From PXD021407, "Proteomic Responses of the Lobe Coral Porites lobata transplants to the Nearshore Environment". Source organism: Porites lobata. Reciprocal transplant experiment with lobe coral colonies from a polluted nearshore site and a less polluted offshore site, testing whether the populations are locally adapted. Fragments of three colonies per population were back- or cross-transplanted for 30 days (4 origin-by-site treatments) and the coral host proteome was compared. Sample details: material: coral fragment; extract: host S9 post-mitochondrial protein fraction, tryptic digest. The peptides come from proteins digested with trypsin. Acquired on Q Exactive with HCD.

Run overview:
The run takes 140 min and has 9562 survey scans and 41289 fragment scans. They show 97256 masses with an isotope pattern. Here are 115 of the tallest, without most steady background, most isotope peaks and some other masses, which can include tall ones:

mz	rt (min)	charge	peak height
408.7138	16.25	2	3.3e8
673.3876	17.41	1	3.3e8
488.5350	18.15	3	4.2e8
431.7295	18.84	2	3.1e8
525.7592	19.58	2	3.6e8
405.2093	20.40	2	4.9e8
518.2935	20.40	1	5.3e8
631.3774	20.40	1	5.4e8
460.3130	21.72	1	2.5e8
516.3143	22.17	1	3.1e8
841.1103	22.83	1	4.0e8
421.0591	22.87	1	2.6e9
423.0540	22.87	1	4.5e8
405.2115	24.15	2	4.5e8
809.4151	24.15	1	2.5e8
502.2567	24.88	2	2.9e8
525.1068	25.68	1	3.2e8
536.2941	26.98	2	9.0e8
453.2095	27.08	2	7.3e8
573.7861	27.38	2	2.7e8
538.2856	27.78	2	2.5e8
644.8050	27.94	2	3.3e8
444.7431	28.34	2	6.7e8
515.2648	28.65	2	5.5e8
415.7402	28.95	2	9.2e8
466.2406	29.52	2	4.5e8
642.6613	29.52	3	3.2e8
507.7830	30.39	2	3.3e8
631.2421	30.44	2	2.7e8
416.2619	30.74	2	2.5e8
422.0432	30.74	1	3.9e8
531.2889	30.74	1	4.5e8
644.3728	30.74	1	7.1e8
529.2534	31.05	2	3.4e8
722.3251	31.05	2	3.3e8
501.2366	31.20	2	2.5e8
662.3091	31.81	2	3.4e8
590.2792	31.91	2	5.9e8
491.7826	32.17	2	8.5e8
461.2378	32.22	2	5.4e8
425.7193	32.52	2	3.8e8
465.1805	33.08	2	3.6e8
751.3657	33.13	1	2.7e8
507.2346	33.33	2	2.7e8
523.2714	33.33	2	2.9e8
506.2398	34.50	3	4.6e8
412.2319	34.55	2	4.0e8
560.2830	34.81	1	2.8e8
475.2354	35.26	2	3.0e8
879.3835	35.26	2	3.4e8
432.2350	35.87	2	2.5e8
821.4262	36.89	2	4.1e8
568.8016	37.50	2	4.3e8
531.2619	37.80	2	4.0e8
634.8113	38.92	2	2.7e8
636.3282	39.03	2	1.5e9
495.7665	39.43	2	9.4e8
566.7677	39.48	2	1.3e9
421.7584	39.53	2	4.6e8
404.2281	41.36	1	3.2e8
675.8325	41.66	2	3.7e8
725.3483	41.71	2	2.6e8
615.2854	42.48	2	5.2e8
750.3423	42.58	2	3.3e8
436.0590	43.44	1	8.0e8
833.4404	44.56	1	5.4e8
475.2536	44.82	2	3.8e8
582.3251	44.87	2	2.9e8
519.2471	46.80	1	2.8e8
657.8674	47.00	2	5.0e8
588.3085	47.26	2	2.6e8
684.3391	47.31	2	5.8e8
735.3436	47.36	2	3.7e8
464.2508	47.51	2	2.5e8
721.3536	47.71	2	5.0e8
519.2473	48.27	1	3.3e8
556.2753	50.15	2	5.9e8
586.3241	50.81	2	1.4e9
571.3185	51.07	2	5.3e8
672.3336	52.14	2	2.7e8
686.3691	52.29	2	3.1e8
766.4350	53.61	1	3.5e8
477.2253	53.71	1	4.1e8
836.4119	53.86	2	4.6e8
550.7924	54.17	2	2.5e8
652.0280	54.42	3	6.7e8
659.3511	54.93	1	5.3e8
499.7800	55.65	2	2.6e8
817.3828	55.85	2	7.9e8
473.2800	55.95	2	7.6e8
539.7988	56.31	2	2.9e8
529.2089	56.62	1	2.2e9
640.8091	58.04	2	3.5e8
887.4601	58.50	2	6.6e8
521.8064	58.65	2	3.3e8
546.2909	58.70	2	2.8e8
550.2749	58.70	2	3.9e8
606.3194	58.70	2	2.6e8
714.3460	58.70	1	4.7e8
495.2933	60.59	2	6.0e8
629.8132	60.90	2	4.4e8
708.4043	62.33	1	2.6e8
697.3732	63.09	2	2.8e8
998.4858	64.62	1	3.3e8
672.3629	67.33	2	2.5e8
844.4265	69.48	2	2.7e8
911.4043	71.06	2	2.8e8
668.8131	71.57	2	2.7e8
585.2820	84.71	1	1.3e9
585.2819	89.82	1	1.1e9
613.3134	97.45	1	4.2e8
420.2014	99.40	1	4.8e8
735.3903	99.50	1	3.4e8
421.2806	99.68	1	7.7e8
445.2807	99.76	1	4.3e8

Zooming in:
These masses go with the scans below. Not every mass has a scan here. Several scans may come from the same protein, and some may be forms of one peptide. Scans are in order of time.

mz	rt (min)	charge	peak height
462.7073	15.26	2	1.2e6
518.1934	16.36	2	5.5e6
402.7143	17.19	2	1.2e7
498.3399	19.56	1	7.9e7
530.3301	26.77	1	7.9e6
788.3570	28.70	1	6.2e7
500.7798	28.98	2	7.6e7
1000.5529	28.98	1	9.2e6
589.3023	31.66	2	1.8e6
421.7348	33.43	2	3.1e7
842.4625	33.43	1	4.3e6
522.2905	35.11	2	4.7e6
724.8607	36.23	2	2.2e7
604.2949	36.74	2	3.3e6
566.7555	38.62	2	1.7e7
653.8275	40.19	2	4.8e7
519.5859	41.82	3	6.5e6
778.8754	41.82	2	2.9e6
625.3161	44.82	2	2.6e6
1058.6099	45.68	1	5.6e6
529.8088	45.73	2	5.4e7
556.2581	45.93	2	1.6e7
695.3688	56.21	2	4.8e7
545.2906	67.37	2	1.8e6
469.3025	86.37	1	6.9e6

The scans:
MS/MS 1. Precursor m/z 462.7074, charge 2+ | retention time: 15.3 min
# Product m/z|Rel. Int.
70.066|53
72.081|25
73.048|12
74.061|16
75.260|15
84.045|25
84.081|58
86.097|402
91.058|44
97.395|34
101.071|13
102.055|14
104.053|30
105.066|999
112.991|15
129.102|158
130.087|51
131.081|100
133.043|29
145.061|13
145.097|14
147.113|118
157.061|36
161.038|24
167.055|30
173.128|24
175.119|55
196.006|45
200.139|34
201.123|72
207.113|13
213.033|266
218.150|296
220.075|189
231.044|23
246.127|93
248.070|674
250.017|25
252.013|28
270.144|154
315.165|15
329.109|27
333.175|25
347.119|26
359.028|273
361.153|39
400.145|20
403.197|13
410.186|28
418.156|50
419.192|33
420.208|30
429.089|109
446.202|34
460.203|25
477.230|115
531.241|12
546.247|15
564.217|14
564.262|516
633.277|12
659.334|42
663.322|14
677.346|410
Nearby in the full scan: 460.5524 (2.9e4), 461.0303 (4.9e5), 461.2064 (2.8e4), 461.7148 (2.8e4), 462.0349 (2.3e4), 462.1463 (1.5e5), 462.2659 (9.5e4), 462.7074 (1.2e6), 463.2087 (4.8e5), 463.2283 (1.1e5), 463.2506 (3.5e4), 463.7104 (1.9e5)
Proposed peptide: SC[+57.0215]ISGSDAK
Chance of being right: 99%
Annotated peaks: 84.081 is immonium K-NH3 | 86.097 is immonium L/I | 129.102 is y(1)-H2O | 130.087 is y(1)-NH3 | 133.043 is immonium C(cam) | 145.061 is int(SG) | 147.113 is y(1) | 200.139 is y(2)-H2O | 201.123 is y(2)-NH3 | 218.150 is y(2) | 220.075 is a(2) | 248.070 is b(2) | 315.165 is y(3)-H2O | 333.175 is y(3) | 347.119 is int(SGSD) | 361.153 is b(3) | 410.186 is y(8)-H2O²⁺ | 419.192 is y(8)²⁺ | 420.208 is y(4) | 460.203 is y(5)-NH3 | 477.230 is y(5) | 546.247 is y(6)-H2O | 564.262 is y(6) | 659.334 is y(7)-H2O | 677.346 is y(7)

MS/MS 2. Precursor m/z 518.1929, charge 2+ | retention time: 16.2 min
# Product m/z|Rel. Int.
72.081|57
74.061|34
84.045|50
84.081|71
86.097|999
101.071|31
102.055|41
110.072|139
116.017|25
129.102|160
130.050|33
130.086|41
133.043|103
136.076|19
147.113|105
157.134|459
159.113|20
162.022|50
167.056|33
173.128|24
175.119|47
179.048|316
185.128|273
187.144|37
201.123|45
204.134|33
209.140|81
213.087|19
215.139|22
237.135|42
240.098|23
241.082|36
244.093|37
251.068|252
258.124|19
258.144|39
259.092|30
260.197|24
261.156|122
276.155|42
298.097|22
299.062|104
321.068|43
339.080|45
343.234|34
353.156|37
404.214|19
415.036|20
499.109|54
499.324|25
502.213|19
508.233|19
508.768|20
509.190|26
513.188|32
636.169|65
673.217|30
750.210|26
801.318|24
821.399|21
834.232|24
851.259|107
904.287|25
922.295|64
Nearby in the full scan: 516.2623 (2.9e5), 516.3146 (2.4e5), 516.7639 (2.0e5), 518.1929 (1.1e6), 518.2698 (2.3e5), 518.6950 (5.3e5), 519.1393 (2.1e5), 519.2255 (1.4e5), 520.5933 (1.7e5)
Proposed peptide: no confident match

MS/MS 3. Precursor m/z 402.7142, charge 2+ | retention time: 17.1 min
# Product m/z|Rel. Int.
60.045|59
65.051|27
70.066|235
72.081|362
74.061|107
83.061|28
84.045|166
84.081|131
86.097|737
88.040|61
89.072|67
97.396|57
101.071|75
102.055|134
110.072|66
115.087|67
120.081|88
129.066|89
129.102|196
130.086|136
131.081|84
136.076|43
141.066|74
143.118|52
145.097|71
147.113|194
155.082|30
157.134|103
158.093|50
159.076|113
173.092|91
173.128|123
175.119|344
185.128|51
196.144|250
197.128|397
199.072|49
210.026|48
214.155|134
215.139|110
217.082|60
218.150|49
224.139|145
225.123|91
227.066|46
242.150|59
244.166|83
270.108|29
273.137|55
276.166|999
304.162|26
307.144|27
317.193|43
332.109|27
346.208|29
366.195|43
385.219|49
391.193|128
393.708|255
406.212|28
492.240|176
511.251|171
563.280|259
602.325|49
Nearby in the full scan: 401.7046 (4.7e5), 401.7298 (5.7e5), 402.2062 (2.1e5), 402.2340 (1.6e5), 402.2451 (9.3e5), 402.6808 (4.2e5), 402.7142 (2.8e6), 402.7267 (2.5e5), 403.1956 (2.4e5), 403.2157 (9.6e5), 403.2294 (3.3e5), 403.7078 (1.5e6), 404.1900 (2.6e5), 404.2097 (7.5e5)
Proposed peptide: QLATDTR
Chance of being right: 99%
Annotated peaks: 74.061 is immonium T | 84.045 is immonium Q-NH3 | 86.097 is immonium L/I | 88.040 is immonium D | 101.071 is a(1) | 145.097 is int(AT-CO) | 155.082 is int(AT-H2O) | 157.134 is int(LA-CO) | 158.093 is y(1)-NH3 | 173.092 is int(AT) | 175.119 is y(1) | 185.128 is int(LA) | 199.072 is int(TD-H2O) | 214.155 is a(2) | 217.082 is int(TD) | 224.139 is b(2)-H2O | 225.123 is b(2)-NH3 | 242.150 is b(2) | 273.137 is y(5)-H2O²⁺ | 276.166 is y(2) | 391.193 is y(3) | 393.708 is prec-H2O²⁺ | 492.240 is y(4) | 511.251 is b(5)-H2O | 563.280 is y(5)

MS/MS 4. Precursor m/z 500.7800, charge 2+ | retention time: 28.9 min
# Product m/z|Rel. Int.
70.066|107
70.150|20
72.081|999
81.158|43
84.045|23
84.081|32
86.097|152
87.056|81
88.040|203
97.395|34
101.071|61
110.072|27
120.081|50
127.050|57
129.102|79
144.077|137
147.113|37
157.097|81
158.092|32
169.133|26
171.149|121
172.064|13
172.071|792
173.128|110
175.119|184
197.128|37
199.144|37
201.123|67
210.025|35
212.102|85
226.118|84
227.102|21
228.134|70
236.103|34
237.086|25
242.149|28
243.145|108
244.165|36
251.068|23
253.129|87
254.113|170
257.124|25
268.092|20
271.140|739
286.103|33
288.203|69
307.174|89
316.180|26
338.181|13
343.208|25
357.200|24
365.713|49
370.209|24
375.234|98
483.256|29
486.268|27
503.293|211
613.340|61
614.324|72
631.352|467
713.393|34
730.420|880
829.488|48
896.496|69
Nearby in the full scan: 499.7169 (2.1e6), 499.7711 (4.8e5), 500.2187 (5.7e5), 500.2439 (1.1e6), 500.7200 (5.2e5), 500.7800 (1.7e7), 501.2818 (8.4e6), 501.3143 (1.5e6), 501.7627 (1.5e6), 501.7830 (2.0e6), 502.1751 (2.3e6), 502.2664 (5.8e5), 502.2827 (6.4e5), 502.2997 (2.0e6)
Proposed peptide: NGVVQQSLR
Chance of being right: 99%
Annotated peaks: 72.081 is immonium V | 84.045 is immonium Q-NH3 | 86.097 is immonium L/I | 87.056 is a(1) | 101.071 is immonium Q | 129.102 is int(GV-CO) | 144.077 is a(2) | 157.097 is int(GV) | 158.092 is y(1)-NH3 | 171.149 is int(VV-CO) | 172.071 is b(2) | 173.128 is int(SL-CO) | 175.119 is y(1) | 199.144 is int(VV) | 201.123 is int(SL) | 228.134 is int(VQ) | 243.145 is a(3) | 253.129 is b(3)-H2O | 254.113 is b(3)-NH3 | 257.124 is int(QQ) | 271.140 is b(3) | 288.203 is y(2) | 307.174 is y(5)-H2O²⁺ | 316.180 is y(5)²⁺ | 357.200 is y(6)-NH3²⁺ | 365.713 is y(6)²⁺ | 370.209 is b(4) | 375.234 is y(3) | 486.268 is y(4)-NH3 | 503.293 is y(4) | 613.340 is y(5)-H2O | 614.324 is y(5)-NH3 | 631.352 is y(5) | 713.393 is y(6)-NH3 | 730.420 is y(6) | 829.488 is y(7)

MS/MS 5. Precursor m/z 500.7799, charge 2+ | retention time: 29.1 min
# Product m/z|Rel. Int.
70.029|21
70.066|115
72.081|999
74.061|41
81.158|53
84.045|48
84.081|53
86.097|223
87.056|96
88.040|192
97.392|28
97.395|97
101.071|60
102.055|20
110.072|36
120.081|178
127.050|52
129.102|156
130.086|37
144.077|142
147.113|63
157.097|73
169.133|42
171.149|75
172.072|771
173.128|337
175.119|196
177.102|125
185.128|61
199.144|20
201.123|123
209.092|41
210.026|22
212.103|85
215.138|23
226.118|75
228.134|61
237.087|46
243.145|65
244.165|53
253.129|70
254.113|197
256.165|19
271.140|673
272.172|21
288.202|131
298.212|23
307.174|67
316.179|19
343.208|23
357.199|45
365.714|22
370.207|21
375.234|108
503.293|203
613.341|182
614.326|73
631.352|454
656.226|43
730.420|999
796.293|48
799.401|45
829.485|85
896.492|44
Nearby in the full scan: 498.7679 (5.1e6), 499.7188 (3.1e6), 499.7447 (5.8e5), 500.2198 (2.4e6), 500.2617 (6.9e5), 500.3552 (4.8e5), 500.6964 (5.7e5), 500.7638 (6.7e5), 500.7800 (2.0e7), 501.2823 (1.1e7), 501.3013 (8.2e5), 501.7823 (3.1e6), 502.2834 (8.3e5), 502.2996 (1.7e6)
Same precursor as scan 4 and at about the same time. The peaks in common include scan 4's y(2), y(3), y(4), y(5), y(5)²⁺, y(6), y(6)²⁺ and y(7).
Proposed peptide: NGVVQQSLR
Chance of being right: 99%
Annotated peaks: 72.081 is immonium V | 84.045 is immonium Q-NH3 | 86.097 is immonium L/I | 87.056 is a(1) | 101.071 is immonium Q | 129.102 is int(GV-CO) | 144.077 is a(2) | 157.097 is int(GV) | 171.149 is int(VV-CO) | 172.072 is b(2) | 173.128 is int(SL-CO) | 175.119 is y(1) | 199.144 is int(VV) | 201.123 is int(SL) | 228.134 is int(VQ) | 243.145 is a(3) | 253.129 is b(3)-H2O | 254.113 is b(3)-NH3 | 256.165 is int(GVV) | 271.140 is b(3) | 288.202 is y(2) | 307.174 is y(5)-H2O²⁺ | 316.179 is y(5)²⁺ | 357.199 is y(6)-NH3²⁺ | 365.714 is y(6)²⁺ | 370.207 is b(4) | 375.234 is y(3) | 503.293 is y(4) | 613.341 is y(5)-H2O | 614.326 is y(5)-NH3 | 631.352 is y(5) | 730.420 is y(6) | 829.485 is y(7)

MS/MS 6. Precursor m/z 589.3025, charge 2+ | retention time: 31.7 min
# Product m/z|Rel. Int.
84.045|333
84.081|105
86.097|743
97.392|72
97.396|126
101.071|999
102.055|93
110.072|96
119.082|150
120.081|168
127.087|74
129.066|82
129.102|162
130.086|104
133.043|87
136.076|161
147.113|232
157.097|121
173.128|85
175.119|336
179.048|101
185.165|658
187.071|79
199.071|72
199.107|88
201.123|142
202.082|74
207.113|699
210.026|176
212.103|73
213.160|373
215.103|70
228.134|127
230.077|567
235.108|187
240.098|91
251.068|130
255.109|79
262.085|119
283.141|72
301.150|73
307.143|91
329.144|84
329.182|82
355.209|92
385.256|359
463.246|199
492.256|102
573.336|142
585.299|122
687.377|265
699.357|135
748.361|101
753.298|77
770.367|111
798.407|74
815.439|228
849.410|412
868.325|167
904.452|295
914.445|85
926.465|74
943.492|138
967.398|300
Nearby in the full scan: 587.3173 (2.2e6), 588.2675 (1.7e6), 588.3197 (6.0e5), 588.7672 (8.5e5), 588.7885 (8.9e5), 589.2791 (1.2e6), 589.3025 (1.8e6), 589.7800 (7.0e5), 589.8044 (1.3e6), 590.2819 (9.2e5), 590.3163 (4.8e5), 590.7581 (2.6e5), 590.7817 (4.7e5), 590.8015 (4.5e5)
Proposed peptide: SFQQNSTPIR
Chance of being right: 99%
Annotated peaks: 84.045 is immonium Q-NH3 | 86.097 is immonium L/I | 101.071 is immonium Q | 120.081 is immonium F | 175.119 is y(1) | 207.113 is a(2) | 235.108 is b(2) | 385.256 is y(3) | 463.246 is y(8)-H2O²⁺ | 573.336 is y(5) | 687.377 is y(6) | 798.407 is y(7)-NH3 | 815.439 is y(7) | 926.465 is y(8)-NH3 | 943.492 is y(8)

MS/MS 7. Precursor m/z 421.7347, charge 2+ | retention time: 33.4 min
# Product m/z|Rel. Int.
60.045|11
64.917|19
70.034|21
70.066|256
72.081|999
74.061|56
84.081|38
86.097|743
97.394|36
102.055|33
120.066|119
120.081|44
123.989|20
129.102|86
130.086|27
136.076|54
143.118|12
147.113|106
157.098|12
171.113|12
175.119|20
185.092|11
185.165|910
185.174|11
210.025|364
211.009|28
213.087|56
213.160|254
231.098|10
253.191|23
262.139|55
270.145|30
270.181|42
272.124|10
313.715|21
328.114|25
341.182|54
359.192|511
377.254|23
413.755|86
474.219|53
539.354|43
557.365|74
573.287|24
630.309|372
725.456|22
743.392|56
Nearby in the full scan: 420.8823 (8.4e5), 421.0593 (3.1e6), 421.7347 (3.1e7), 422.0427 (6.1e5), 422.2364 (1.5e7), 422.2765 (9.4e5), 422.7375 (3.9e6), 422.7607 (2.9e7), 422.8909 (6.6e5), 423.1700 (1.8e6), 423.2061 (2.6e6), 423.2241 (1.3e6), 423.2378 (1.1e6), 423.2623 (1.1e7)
Proposed peptide: VLGVDPDK
Chance of being right: 99%
Annotated peaks: 70.066 is immonium P | 72.081 is immonium V | 84.081 is immonium K-NH3 | 86.097 is immonium L/I | 129.102 is y(1)-H2O | 130.086 is y(1)-NH3 | 143.118 is int(LG-CO) | 147.113 is y(1) | 157.098 is int(GV) | 171.113 is int(LG) | 185.092 is int(DP-CO) | 185.165 is a(2) | 213.087 is int(DP) | 213.160 is b(2) | 262.139 is y(2) | 270.181 is b(3) | 272.124 is int(GVD) | 328.114 is int(DPD) | 341.182 is y(3)-H2O | 359.192 is y(3) | 474.219 is y(4) | 573.287 is y(5) | 630.309 is y(6) | 743.392 is y(7)

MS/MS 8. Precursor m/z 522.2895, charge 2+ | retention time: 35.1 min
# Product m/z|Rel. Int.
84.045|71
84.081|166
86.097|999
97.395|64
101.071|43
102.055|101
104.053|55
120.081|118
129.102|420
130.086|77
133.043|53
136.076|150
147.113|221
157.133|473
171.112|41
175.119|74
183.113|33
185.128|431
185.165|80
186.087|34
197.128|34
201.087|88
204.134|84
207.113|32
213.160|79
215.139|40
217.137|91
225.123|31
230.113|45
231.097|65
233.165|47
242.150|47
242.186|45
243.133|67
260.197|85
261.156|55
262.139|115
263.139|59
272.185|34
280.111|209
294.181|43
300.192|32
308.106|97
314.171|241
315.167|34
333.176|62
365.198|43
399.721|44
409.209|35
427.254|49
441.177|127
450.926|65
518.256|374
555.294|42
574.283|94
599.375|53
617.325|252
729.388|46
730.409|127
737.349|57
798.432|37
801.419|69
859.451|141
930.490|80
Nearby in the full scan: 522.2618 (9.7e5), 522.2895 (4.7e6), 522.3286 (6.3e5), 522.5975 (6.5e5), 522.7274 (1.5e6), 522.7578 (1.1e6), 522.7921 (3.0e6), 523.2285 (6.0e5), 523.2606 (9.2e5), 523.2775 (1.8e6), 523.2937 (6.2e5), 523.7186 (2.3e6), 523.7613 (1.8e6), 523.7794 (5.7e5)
Proposed peptide: LAELVGQEGK
Chance of being right: 99%
Annotated peaks: 84.045 is immonium E-H2O | 84.081 is immonium K-NH3 | 86.097 is immonium L/I | 101.071 is immonium Q | 102.055 is immonium E | 129.102 is y(1)-H2O | 130.086 is y(1)-NH3 | 147.113 is y(1) | 157.133 is a(2) | 185.128 is b(2) | 185.165 is int(LV-CO) | 186.087 is int(GQ) | 201.087 is int(AE) | 204.134 is y(2) | 213.160 is int(LV) | 215.139 is int(EL-CO) | 225.123 is int(EL-H2O) | 243.133 is int(EL) | 314.171 is b(3) | 315.167 is y(3)-H2O | 333.176 is y(3) | 427.254 is b(4) | 518.256 is y(5) | 617.325 is y(6) | 730.409 is y(7) | 859.451 is y(8) | 930.490 is y(9)

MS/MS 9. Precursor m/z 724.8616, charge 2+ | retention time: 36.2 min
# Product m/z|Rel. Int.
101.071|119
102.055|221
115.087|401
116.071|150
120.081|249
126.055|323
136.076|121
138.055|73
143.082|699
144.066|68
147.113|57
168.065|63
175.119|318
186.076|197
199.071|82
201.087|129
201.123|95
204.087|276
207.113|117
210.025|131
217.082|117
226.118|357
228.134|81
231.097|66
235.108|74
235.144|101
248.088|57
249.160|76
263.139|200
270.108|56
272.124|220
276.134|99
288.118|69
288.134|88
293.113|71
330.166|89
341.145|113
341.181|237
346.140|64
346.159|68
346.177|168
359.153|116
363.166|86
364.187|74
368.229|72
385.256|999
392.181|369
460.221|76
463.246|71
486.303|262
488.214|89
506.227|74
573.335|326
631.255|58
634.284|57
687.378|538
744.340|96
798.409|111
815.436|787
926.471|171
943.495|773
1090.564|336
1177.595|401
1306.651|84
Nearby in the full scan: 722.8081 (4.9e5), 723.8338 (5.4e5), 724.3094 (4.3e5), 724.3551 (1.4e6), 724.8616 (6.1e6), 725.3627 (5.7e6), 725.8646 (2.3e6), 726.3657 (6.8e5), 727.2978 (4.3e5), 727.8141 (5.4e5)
Compared with scan 6, this peptide measures about 271.12 Da heavier. Shared peaks include scan 6's y(1), y(3), y(5), y(6), y(7) and y(8). Moved by the same mass: scan 6's b(2) to 506.227 (b(5) here).
Proposed peptide: AAESFQQNSTPIR
Chance of being right: 99%
Annotated peaks: 101.071 is immonium Q | 102.055 is immonium E | 115.087 is a(2) | 120.081 is immonium F | 143.082 is b(2) | 175.119 is y(1) | 199.071 is int(ES-H2O) | 201.087 is int(AE) | 207.113 is int(SF-CO) | 217.082 is int(ES) | 235.108 is int(SF) | 270.108 is int(AES-H2O) | 272.124 is b(3) | 276.134 is int(FQ) | 288.118 is int(AES) | 341.145 is b(4)-H2O | 359.153 is b(4) | 363.166 is int(SFQ) | 368.229 is y(3)-NH3 | 385.256 is y(3) | 463.246 is y(8)-H2O²⁺ | 486.303 is y(4) | 488.214 is b(5)-H2O | 506.227 is b(5) | 573.335 is y(5) | 634.284 is b(6) | 687.378 is y(6) | 798.409 is y(7)-NH3 | 815.436 is y(7) | 926.471 is y(8)-NH3 | 943.495 is y(8) | 1090.564 is y(9) | 1177.595 is y(10)

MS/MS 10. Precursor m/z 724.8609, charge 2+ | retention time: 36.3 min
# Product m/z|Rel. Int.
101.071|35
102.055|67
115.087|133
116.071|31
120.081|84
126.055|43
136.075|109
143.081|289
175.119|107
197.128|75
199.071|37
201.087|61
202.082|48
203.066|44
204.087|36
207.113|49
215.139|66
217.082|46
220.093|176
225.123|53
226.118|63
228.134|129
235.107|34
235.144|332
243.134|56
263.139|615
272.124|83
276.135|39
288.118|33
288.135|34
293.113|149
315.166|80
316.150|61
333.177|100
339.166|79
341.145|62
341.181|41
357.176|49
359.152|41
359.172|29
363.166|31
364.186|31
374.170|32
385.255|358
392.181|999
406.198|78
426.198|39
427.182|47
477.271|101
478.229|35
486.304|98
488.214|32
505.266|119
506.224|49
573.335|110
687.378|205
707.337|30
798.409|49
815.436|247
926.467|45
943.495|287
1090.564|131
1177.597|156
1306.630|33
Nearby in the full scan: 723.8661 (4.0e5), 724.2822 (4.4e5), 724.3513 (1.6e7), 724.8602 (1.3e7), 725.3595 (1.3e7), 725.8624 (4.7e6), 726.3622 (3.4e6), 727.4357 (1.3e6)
Same precursor as scan 9 and at about the same time. Shared peaks include that scan's y(3), y(4), y(5), y(6), y(7), y(8), y(9) and y(10).
Proposed peptide: AAESFQQNSTPIR
Chance of being right: 99%
Annotated peaks: 101.071 is immonium Q | 102.055 is immonium E | 115.087 is a(2) | 120.081 is immonium F | 143.081 is b(2) | 175.119 is y(1) | 272.124 is b(3) | 288.118 is int(AES) | 341.145 is b(4)-H2O | 359.152 is b(4) | 363.166 is int(SFQ) | 385.255 is y(3) | 478.229 is a(5) | 486.304 is y(4) | 488.214 is b(5)-H2O | 506.224 is b(5) | 573.335 is y(5) | 687.378 is y(6) | 798.409 is y(7)-NH3 | 815.436 is y(7) | 926.467 is y(8)-NH3 | 943.495 is y(8) | 1090.564 is y(9) | 1177.597 is y(10) | 1306.630 is y(11)

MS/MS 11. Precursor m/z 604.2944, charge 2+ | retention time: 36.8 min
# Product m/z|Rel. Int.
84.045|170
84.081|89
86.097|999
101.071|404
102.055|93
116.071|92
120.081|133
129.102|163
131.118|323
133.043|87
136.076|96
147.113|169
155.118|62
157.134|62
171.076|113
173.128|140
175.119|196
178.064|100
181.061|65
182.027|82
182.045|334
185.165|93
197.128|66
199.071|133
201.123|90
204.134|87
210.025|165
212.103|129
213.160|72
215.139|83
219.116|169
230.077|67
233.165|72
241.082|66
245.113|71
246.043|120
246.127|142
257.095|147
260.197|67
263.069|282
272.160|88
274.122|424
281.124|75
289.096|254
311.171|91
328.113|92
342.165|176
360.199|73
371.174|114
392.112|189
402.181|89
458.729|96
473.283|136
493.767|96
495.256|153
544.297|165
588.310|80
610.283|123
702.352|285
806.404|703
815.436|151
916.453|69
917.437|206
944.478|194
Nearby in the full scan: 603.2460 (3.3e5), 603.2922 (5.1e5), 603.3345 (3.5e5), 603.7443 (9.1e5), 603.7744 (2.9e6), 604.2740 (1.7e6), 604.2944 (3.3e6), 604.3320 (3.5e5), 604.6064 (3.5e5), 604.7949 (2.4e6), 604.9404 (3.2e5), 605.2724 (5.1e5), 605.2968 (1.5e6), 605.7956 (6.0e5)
Proposed peptide: IC[+57.0215]QPVDGGFSK
Chance of being right: 99%
Annotated peaks: 84.045 is immonium Q-NH3 | 84.081 is immonium K-NH3 | 86.097 is immonium L/I | 101.071 is immonium Q | 120.081 is immonium F | 129.102 is y(1)-H2O | 133.043 is immonium C(cam) | 147.113 is y(1) | 230.077 is int(DGG) | 246.127 is a(2) | 274.122 is b(2) | 402.181 is b(3) | 458.729 is y(9)-H2O²⁺ | 495.256 is y(5) | 610.283 is y(6) | 806.404 is y(8) | 916.453 is y(9)-H2O | 917.437 is y(9)-NH3

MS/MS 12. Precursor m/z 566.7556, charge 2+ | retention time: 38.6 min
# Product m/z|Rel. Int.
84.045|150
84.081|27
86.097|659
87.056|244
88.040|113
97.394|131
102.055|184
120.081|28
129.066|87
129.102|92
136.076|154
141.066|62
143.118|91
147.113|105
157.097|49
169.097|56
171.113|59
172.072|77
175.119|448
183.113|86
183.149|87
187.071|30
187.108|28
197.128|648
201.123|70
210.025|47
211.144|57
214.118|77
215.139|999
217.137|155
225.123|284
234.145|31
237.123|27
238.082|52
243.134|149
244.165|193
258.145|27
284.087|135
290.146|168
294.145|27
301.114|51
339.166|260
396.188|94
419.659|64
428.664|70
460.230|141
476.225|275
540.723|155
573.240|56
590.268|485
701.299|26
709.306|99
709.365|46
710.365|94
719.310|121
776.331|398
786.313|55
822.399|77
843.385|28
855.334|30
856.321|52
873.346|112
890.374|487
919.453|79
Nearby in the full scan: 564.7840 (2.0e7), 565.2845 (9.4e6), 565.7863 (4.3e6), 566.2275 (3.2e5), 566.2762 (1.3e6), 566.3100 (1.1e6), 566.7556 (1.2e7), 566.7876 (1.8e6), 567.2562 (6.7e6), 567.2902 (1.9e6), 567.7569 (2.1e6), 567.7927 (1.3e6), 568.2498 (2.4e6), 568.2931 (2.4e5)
Proposed peptide: ELNGENWDR
Chance of being right: 99%
Annotated peaks: 84.045 is immonium E-H2O | 86.097 is immonium L/I | 87.056 is immonium N | 88.040 is immonium D | 102.055 is a(1) | 172.072 is int(NG) | 175.119 is y(1) | 187.071 is int(GE) | 215.139 is a(2) | 225.123 is b(2)-H2O | 243.134 is b(2) | 290.146 is y(2) | 301.114 is int(NGE) | 339.166 is b(3)-H2O | 396.188 is b(4)-H2O | 476.225 is y(3) | 573.240 is y(4)-NH3 | 590.268 is y(4) | 701.299 is y(5)-H2O | 719.310 is y(5) | 776.331 is y(6) | 873.346 is y(7)-NH3 | 890.374 is y(7)

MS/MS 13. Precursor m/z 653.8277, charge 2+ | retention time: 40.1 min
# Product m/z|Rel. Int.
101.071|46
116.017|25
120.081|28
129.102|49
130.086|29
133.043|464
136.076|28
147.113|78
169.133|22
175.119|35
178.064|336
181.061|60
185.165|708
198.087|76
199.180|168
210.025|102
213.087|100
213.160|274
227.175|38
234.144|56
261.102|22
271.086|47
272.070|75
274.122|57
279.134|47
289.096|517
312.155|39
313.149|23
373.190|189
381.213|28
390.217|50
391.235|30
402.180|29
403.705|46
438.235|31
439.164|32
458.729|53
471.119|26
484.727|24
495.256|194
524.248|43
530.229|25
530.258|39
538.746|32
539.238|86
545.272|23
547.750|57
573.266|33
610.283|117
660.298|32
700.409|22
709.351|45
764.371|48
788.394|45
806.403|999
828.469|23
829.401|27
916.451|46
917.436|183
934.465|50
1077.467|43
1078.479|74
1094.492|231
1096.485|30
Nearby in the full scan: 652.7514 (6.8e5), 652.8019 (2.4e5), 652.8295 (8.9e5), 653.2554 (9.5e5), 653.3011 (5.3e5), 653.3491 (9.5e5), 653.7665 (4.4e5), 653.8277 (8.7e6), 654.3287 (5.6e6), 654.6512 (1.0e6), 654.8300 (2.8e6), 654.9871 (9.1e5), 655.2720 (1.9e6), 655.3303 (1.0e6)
Relative to scan 11, the neutral mass is about 99.07 Da heavier. The peaks in common include scan 11's y(1), y(5), y(6) and y(8). Shifted by that mass: scan 11's b(2) to 373.190 (b(3) here).
Proposed peptide: VIC[+57.0215]QPVDGGFSK
Chance of being right: 99%
Annotated peaks: 101.071 is immonium Q | 120.081 is immonium F | 129.102 is y(1)-H2O | 130.086 is y(1)-NH3 | 133.043 is immonium C(cam) | 147.113 is y(1) | 185.165 is a(2) | 213.160 is b(2) | 234.144 is y(2) | 261.102 is int(C[+57.0215]Q-CO) | 274.122 is int(IC[+57.0215]) | 289.096 is int(C[+57.0215]Q) | 312.155 is int(PVD) | 373.190 is b(3) | 381.213 is y(3) | 402.180 is int(IC[+57.0215]Q) | 403.705 is y(8)²⁺ | 438.235 is y(4) | 458.729 is y(9)-H2O²⁺ | 495.256 is y(5) | 538.746 is y(10)-H2O²⁺ | 539.238 is y(10)-NH3²⁺ | 547.750 is y(10)²⁺ | 573.266 is int(PVDGGF) | 610.283 is y(6) | 709.351 is y(7) | 788.394 is y(8)-H2O | 806.403 is y(8) | 916.451 is y(9)-H2O | 917.436 is y(9)-NH3 | 934.465 is y(9) | 1077.467 is y(10)-NH3 | 1094.492 is y(10)

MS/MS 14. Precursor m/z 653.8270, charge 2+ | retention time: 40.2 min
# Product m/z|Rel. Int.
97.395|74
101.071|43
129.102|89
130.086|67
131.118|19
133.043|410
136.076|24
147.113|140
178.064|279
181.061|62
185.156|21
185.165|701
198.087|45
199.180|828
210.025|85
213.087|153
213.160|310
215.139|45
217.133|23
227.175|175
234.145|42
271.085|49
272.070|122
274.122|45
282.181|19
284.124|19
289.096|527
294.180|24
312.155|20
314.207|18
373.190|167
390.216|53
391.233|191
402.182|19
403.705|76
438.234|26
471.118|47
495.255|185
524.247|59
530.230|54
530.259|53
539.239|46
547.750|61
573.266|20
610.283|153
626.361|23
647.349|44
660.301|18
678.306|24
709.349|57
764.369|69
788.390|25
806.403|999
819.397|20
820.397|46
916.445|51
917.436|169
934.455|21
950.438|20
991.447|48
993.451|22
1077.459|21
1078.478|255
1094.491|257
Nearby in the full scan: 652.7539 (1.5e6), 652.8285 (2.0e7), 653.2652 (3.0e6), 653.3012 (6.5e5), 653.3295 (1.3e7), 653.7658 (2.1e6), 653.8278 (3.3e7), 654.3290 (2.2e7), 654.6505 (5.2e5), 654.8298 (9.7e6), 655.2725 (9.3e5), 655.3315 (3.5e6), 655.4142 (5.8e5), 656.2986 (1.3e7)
The same precursor as scan 13 and at about the same time. Recurring here: scan 13's y(5), y(6), y(7), y(8), y(8)²⁺, y(9), y(10) and y(10)²⁺.
Proposed peptide: VIC[+57.0215]QPVDGGFSK
Chance of being right: 99%
Annotated peaks: 101.071 is immonium Q | 129.102 is y(1)-H2O | 130.086 is y(1)-NH3 | 133.043 is immonium C(cam) | 147.113 is y(1) | 185.165 is a(2) | 213.160 is b(2) | 234.145 is y(2) | 274.122 is int(IC[+57.0215]) | 289.096 is int(C[+57.0215]Q) | 312.155 is int(PVD) | 373.190 is b(3) | 402.182 is int(IC[+57.0215]Q) | 403.705 is y(8)²⁺ | 438.234 is y(4) | 495.255 is y(5) | 539.239 is y(10)-NH3²⁺ | 547.750 is y(10)²⁺ | 573.266 is int(PVDGGF) | 610.283 is y(6) | 709.349 is y(7) | 788.390 is y(8)-H2O | 806.403 is y(8) | 916.445 is y(9)-H2O | 917.436 is y(9)-NH3 | 934.455 is y(9) | 1077.459 is y(10)-NH3 | 1094.491 is y(10)

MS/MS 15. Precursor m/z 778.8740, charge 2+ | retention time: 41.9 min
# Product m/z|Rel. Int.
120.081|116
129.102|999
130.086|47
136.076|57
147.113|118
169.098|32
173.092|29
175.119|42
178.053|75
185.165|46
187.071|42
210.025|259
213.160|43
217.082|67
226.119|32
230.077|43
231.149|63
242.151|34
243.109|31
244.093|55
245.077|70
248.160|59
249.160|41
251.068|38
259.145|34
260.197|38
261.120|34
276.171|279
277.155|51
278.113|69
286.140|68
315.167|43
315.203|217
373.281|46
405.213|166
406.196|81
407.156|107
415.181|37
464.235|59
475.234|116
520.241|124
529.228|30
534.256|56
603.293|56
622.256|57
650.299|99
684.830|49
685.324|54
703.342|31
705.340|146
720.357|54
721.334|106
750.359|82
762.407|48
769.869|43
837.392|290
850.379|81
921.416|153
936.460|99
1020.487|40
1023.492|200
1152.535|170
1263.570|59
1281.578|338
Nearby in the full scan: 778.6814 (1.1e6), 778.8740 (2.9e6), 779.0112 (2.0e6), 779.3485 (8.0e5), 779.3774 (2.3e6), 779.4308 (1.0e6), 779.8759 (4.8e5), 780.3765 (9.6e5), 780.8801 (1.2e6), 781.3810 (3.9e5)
Proposed peptide: FKEESVSFQC[+57.0215]PAK
Chance of being right: 99%
Annotated peaks: 120.081 is immonium F | 129.102 is y(1)-H2O | 130.086 is y(1)-NH3 | 147.113 is y(1) | 169.098 is int(PA) | 217.082 is int(ES) | 259.145 is b(2)-NH3 | 276.171 is b(2) | 315.203 is y(3) | 405.213 is b(3) | 475.234 is y(4) | 534.256 is b(4) | 603.293 is y(5) | 705.340 is y(12)²⁺ | 720.357 is b(6) | 750.359 is y(6) | 769.869 is prec-H2O²⁺ | 837.392 is y(7) | 936.460 is y(8) | 1023.492 is y(9) | 1152.535 is y(10) | 1263.570 is y(11)-H2O | 1281.578 is y(11)

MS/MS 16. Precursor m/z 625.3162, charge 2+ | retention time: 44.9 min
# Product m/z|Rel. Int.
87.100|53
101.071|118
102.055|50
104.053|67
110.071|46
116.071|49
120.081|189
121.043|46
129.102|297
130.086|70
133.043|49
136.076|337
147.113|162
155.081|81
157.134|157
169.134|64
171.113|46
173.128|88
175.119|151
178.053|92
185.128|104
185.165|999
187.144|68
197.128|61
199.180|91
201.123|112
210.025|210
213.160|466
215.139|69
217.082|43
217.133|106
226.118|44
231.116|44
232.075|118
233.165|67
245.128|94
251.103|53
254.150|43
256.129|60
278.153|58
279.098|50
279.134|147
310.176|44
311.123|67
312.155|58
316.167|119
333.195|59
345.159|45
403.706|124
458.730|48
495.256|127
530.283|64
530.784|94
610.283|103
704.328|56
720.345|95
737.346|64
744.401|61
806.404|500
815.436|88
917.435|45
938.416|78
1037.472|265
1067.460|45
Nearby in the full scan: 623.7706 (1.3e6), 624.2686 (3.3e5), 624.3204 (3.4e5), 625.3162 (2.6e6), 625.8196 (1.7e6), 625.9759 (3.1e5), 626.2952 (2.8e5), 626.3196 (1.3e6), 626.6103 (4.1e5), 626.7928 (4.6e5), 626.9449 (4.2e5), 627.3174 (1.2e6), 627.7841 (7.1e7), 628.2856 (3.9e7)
Against scan 14, this peptide measures about 57.02 Da lighter. Shared peaks include scan 14's b(2), y(1), y(5), y(6), y(8) and y(8)²⁺. Moved by the same mass: scan 14's b(3) to 316.167, y(10) to 1037.472.
Proposed peptide: VICQPVDGGFSK
Chance of being right: 99%
Annotated peaks: 101.071 is immonium Q | 120.081 is immonium F | 129.102 is y(1)-H2O | 130.086 is y(1)-NH3 | 147.113 is y(1) | 169.134 is int(PV-CO) | 185.165 is a(2) | 197.128 is int(PV) | 213.160 is b(2) | 226.118 is int(QP) | 232.075 is int(CQ) | 312.155 is int(PVD) | 316.167 is b(3) | 345.159 is int(ICQ) | 403.706 is y(8)²⁺ | 458.730 is y(9)-H2O²⁺ | 495.256 is y(5) | 610.283 is y(6) | 806.404 is y(8) | 917.435 is y(9)-NH3 | 1037.472 is y(10)

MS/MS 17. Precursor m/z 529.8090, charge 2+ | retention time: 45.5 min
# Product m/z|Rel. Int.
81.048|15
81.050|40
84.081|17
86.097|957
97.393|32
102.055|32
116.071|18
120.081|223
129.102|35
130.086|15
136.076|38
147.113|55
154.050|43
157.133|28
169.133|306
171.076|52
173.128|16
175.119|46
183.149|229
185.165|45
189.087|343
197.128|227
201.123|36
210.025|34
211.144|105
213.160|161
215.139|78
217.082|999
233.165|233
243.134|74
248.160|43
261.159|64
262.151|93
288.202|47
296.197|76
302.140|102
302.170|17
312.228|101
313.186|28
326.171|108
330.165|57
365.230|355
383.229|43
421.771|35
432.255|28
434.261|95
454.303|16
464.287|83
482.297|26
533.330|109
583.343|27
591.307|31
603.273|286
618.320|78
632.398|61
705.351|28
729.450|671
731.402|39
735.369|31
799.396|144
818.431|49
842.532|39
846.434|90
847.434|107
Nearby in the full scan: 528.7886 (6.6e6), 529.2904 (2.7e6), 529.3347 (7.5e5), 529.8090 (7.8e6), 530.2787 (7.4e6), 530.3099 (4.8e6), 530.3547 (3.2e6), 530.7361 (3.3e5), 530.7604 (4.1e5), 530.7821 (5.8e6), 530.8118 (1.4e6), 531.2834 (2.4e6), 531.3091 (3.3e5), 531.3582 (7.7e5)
Proposed peptide: SEIPVVSVTK
Chance of being right: 99%
Annotated peaks: 84.081 is immonium K-NH3 | 86.097 is immonium L/I | 102.055 is immonium E | 129.102 is y(1)-H2O | 130.086 is y(1)-NH3 | 147.113 is y(1) | 169.133 is int(PV-CO) | 173.128 is int(VT-CO) | 183.149 is int(IP-CO) | 189.087 is a(2) | 197.128 is int(PV) | 201.123 is int(VT) | 211.144 is int(IP) | 215.139 is int(EI-CO) | 217.082 is b(2) | 243.134 is int(EI) | 248.160 is y(2) | 296.197 is int(PVV) | 302.170 is a(3) | 330.165 is b(3) | 365.230 is y(7)²⁺ | 383.229 is int(PVVS) | 421.771 is y(8)²⁺ | 434.261 is y(4) | 482.297 is int(PVVSV) | 533.330 is y(5) | 583.343 is int(PVVSVT) | 632.398 is y(6) | 729.450 is y(7) | 842.532 is y(8)

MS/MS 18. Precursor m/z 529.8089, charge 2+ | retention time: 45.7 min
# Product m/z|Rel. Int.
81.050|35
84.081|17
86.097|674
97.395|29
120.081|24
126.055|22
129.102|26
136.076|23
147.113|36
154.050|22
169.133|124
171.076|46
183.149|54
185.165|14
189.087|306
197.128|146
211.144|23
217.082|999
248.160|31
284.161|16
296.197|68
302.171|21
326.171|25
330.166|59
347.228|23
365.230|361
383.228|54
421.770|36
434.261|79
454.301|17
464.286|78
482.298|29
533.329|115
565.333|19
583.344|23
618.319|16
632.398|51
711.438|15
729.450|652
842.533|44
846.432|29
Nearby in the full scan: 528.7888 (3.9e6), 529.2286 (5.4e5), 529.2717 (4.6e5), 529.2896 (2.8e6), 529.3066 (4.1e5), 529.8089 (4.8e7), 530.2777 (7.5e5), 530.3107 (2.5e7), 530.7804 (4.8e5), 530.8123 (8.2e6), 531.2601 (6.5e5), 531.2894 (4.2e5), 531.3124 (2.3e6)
Same precursor as scan 17 and at about the same time. Shared peaks include that scan's y(2), y(4), y(5), y(6), y(7), y(7)²⁺, y(8) and y(8)²⁺.
Proposed peptide: SEIPVVSVTK
Chance of being right: 99%
Annotated peaks: 84.081 is immonium K-NH3 | 86.097 is immonium L/I | 129.102 is y(1)-H2O | 147.113 is y(1) | 169.133 is int(PV-CO) | 183.149 is int(IP-CO) | 189.087 is a(2) | 197.128 is int(PV) | 211.144 is int(IP) | 217.082 is b(2) | 248.160 is y(2) | 296.197 is int(PVV) | 302.171 is a(3) | 330.166 is b(3) | 347.228 is y(3) | 365.230 is y(7)²⁺ | 383.228 is int(PVVS) | 421.770 is y(8)²⁺ | 434.261 is y(4) | 482.298 is int(PVVSV) | 533.329 is y(5) | 583.344 is int(PVVSVT) | 632.398 is y(6) | 711.438 is y(7)-H2O | 729.450 is y(7) | 842.533 is y(8)

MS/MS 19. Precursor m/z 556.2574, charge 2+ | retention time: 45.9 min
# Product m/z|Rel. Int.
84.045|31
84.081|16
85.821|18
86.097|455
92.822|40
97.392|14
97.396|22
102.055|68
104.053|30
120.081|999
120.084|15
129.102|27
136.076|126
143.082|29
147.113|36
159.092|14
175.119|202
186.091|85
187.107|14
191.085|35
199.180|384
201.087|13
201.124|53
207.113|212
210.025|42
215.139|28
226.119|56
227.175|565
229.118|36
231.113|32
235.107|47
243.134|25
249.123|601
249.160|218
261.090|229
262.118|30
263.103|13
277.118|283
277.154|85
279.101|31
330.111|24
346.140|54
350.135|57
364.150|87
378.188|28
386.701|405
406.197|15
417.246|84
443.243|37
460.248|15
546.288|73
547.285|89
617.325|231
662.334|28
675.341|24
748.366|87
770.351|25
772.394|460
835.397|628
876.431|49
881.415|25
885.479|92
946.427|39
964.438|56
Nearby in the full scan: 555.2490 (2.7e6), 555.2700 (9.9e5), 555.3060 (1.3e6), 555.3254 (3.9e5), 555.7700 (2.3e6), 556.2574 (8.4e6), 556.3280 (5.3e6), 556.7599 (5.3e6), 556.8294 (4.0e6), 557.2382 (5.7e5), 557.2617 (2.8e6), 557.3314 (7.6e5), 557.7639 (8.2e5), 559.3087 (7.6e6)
Proposed peptide: FESMAEIER
Chance of being right: 99%
Annotated peaks: 84.045 is immonium E-H2O | 86.097 is immonium L/I | 102.055 is immonium E | 104.053 is immonium M | 120.081 is immonium F | 175.119 is y(1) | 201.087 is int(AE) | 215.139 is int(EI-CO) | 243.134 is int(EI) | 249.123 is a(2) | 277.118 is b(2) | 346.140 is b(3)-H2O | 364.150 is b(3) | 417.246 is y(3) | 546.288 is y(4) | 617.325 is y(5) | 748.366 is y(6) | 835.397 is y(7) | 946.427 is y(8)-H2O | 964.438 is y(8)

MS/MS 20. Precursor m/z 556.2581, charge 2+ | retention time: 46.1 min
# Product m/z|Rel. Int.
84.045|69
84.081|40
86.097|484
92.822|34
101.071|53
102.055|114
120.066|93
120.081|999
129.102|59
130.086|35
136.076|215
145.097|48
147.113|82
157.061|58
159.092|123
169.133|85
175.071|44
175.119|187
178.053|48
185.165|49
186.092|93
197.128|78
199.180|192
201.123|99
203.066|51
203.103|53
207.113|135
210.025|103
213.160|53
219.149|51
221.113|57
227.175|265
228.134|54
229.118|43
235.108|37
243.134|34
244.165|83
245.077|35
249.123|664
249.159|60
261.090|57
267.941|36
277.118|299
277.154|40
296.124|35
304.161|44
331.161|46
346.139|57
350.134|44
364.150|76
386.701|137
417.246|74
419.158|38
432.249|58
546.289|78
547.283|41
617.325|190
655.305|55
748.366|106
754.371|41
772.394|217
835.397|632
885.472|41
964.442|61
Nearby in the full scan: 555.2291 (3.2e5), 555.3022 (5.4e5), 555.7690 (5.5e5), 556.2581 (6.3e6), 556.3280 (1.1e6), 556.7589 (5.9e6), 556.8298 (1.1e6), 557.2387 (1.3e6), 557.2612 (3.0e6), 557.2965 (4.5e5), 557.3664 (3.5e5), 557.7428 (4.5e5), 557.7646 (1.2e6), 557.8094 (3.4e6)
The same precursor as scan 19 and at about the same time. Shared peaks include that scan's b(3), y(1), y(3), y(4), y(5), y(6), y(7) and y(8).
Proposed peptide: FESMAEIER
Chance of being right: 99%
Annotated peaks: 84.045 is immonium E-H2O | 86.097 is immonium L/I | 102.055 is immonium E | 120.081 is immonium F | 175.119 is y(1) | 243.134 is int(EI) | 249.123 is a(2) | 277.118 is b(2) | 304.161 is y(2) | 346.139 is b(3)-H2O | 364.150 is b(3) | 417.246 is y(3) | 419.158 is int(ESMA) | 546.289 is y(4) | 617.325 is y(5) | 748.366 is y(6) | 835.397 is y(7) | 964.442 is y(8)

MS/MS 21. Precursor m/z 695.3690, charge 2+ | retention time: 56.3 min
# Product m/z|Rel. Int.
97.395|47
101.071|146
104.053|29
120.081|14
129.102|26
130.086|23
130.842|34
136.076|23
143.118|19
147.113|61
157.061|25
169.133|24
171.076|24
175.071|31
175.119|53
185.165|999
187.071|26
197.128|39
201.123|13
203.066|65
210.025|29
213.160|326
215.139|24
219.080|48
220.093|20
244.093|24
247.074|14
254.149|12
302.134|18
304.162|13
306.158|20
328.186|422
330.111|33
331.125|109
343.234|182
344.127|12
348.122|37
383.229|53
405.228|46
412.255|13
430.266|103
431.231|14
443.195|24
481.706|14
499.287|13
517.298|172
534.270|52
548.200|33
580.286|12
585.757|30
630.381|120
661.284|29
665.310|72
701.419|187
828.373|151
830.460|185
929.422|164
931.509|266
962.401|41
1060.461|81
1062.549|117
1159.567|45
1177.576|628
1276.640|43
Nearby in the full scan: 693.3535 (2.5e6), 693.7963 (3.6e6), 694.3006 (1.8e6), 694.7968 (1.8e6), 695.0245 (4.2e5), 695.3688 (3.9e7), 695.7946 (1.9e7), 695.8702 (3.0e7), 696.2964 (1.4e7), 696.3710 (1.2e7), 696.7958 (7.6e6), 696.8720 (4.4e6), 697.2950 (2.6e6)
Proposed peptide: LVDMTEAISSPVK
Chance of being right: 99%
Annotated peaks: 104.053 is immonium M | 129.102 is y(1)-H2O | 130.086 is y(1)-NH3 | 147.113 is y(1) | 157.061 is int(SS-H2O) | 169.133 is int(PV-CO) | 175.071 is int(SS) | 185.165 is a(2) | 197.128 is int(PV) | 201.123 is int(IS) | 213.160 is b(2) | 219.080 is int(DM-CO) | 247.074 is int(DM) | 302.134 is int(TEA) | 328.186 is b(3) | 330.111 is int(DMT-H2O) | 343.234 is y(3) | 348.122 is int(DMT) | 412.255 is y(4)-H2O | 430.266 is y(4) | 499.287 is y(5)-H2O | 517.298 is y(5) | 580.286 is y(11)-H2O²⁺ | 630.381 is y(6) | 701.419 is y(7) | 830.460 is y(8) | 931.509 is y(9) | 1062.549 is y(10) | 1159.567 is y(11)-H2O | 1177.576 is y(11) | 1276.640 is y(12)

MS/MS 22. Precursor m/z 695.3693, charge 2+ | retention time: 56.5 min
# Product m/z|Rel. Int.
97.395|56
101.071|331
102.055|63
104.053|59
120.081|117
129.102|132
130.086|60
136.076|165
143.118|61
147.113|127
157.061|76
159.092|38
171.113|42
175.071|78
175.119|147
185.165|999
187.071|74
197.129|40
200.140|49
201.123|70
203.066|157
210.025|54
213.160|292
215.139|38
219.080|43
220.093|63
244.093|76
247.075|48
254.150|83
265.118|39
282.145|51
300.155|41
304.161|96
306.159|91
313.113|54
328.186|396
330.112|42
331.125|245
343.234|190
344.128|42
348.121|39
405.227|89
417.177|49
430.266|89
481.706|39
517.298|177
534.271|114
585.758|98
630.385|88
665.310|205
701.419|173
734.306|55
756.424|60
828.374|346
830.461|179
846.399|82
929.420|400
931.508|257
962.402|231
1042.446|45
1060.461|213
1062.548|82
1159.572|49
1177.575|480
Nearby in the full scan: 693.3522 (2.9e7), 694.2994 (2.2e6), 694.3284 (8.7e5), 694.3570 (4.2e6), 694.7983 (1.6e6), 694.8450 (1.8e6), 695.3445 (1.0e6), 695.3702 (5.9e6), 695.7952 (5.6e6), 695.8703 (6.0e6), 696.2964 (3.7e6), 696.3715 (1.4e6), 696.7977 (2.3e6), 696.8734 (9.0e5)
Same precursor as scan 21 and at about the same time. The peaks in common include scan 21's y(4), y(5), y(6), y(7), y(8), y(9), y(10) and y(11).
Proposed peptide: LVDMTEAISSPVK
Chance of being right: 99%
Annotated peaks: 102.055 is immonium E | 104.053 is immonium M | 129.102 is y(1)-H2O | 130.086 is y(1)-NH3 | 147.113 is y(1) | 157.061 is int(SS-H2O) | 175.071 is int(SS) | 185.165 is a(2) | 197.129 is int(PV) | 201.123 is int(IS) | 213.160 is b(2) | 219.080 is int(DM-CO) | 247.075 is int(DM) | 328.186 is b(3) | 330.112 is int(DMT-H2O) | 343.234 is y(3) | 348.121 is int(DMT) | 430.266 is y(4) | 517.298 is y(5) | 630.385 is y(6) | 701.419 is y(7) | 830.461 is y(8) | 931.508 is y(9) | 1062.548 is y(10) | 1159.572 is y(11)-H2O | 1177.575 is y(11)

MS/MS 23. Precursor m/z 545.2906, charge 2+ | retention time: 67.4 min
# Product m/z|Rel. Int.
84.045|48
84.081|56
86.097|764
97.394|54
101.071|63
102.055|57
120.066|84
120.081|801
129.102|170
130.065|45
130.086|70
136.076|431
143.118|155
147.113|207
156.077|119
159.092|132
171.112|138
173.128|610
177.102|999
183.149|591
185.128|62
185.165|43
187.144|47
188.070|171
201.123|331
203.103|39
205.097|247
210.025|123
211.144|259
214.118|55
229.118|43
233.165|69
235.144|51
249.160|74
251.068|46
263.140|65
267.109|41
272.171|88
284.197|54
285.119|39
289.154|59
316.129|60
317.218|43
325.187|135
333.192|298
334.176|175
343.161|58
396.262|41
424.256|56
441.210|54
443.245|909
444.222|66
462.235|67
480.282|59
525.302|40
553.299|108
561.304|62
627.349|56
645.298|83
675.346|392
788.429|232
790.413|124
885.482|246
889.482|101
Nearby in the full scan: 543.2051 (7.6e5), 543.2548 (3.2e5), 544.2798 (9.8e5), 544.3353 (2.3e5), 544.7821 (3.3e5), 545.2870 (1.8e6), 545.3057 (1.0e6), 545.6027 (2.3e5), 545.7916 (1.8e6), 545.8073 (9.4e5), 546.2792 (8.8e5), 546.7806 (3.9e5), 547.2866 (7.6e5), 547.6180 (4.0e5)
Proposed peptide: GFPLNVEWK
Chance of being right: 99%
Annotated peaks: 84.045 is immonium E-H2O | 84.081 is immonium K-NH3 | 86.097 is immonium L/I | 102.055 is immonium E | 120.081 is immonium F | 129.102 is y(1)-H2O | 130.086 is y(1)-NH3 | 147.113 is y(1) | 159.092 is immonium W | 177.102 is a(2) | 183.149 is int(PL-CO) | 201.123 is int(VE-CO) | 205.097 is b(2) | 211.144 is int(PL) | 214.118 is int(NV) | 229.118 is int(VE) | 316.129 is int(EW) | 325.187 is int(PLN) | 333.192 is y(2) | 343.161 is int(NVE) | 424.256 is int(PLNV) | 443.245 is y(7)²⁺ | 444.222 is y(3)-H2O | 462.235 is y(3) | 553.299 is int(PLNVE) | 561.304 is y(4) | 675.346 is y(5) | 788.429 is y(6) | 885.482 is y(7)

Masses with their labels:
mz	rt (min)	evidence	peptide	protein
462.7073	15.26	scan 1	SC[+57.0215]ISGSDAK	Ig-like domain-containing protein (A0ABN8RY33)
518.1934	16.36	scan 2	not assigned	-
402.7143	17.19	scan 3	QLATDTR	Uncharacterized protein (A0ABN8QUL3)
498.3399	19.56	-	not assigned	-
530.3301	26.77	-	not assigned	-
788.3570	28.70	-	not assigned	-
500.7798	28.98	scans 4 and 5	NGVVQQSLR	Ig-like domain-containing protein (A0ABN8RY33)
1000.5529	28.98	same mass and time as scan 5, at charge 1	NGVVQQSLR	Ig-like domain-containing protein (A0ABN8RY33)
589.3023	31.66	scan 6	SFQQNSTPIR	Uncharacterized protein (A0ABN8QUL3)
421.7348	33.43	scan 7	VLGVDPDK	Uncharacterized protein (A0ABN8QUL3)
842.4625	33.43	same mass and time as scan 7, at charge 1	VLGVDPDK	Uncharacterized protein (A0ABN8QUL3)
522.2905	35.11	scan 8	LAELVGQEGK	Uncharacterized protein (A0ABN8QUL3)
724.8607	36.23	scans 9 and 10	AAESFQQNSTPIR	Uncharacterized protein (A0ABN8QUL3)
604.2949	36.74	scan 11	IC[+57.0215]QPVDGGFSK	a variant or close relative of Ig-like domain-containing protein (A0ABN8RY33)
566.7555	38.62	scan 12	ELNGENWDR	Uncharacterized protein (A0ABN8QUL3)
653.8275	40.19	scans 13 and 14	VIC[+57.0215]QPVDGGFSK	a variant or close relative of Ig-like domain-containing protein (A0ABN8RY33)
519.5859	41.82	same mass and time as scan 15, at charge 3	FKEESVSFQC[+57.0215]PAK	Ig-like domain-containing protein (A0ABN8RY33)
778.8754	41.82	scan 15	FKEESVSFQC[+57.0215]PAK	Ig-like domain-containing protein (A0ABN8RY33)
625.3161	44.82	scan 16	VICQPVDGGFSK	a variant or close relative of Ig-like domain-containing protein (A0ABN8RY33)
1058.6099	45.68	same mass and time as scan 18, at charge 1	SEIPVVSVTK	a variant or close relative of Ig-like domain-containing protein (A0ABN8RY33)
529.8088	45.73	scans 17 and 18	SEIPVVSVTK	a variant or close relative of Ig-like domain-containing protein (A0ABN8RY33)
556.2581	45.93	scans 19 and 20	FESMAEIER	Uncharacterized protein (A0ABN8QUL3)
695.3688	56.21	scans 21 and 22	LVDMTEAISSPVK	a variant or close relative of Ig-like domain-containing protein (A0ABN8RY33)
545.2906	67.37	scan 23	GFPLNVEWK	Ig-like domain-containing protein (A0ABN8RY33)
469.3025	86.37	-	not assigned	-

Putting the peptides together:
- Scans 1, 4, 5, 11, 13, 14, 15, 16, 17, 18, 21, 22 and 23: 8 peptides of Ig-like domain-containing protein (PLOB_00026981, A0ABN8RY33) or of its close relatives.
- Scans 3, 6, 7, 8, 9, 10, 12, 19 and 20: 7 peptides of Uncharacterized protein (PLOB_00009126, A0ABN8QUL3). These scans cover residues 325-337, 370-387, 471-479, 486-494 and 537-543 of its 580 residues.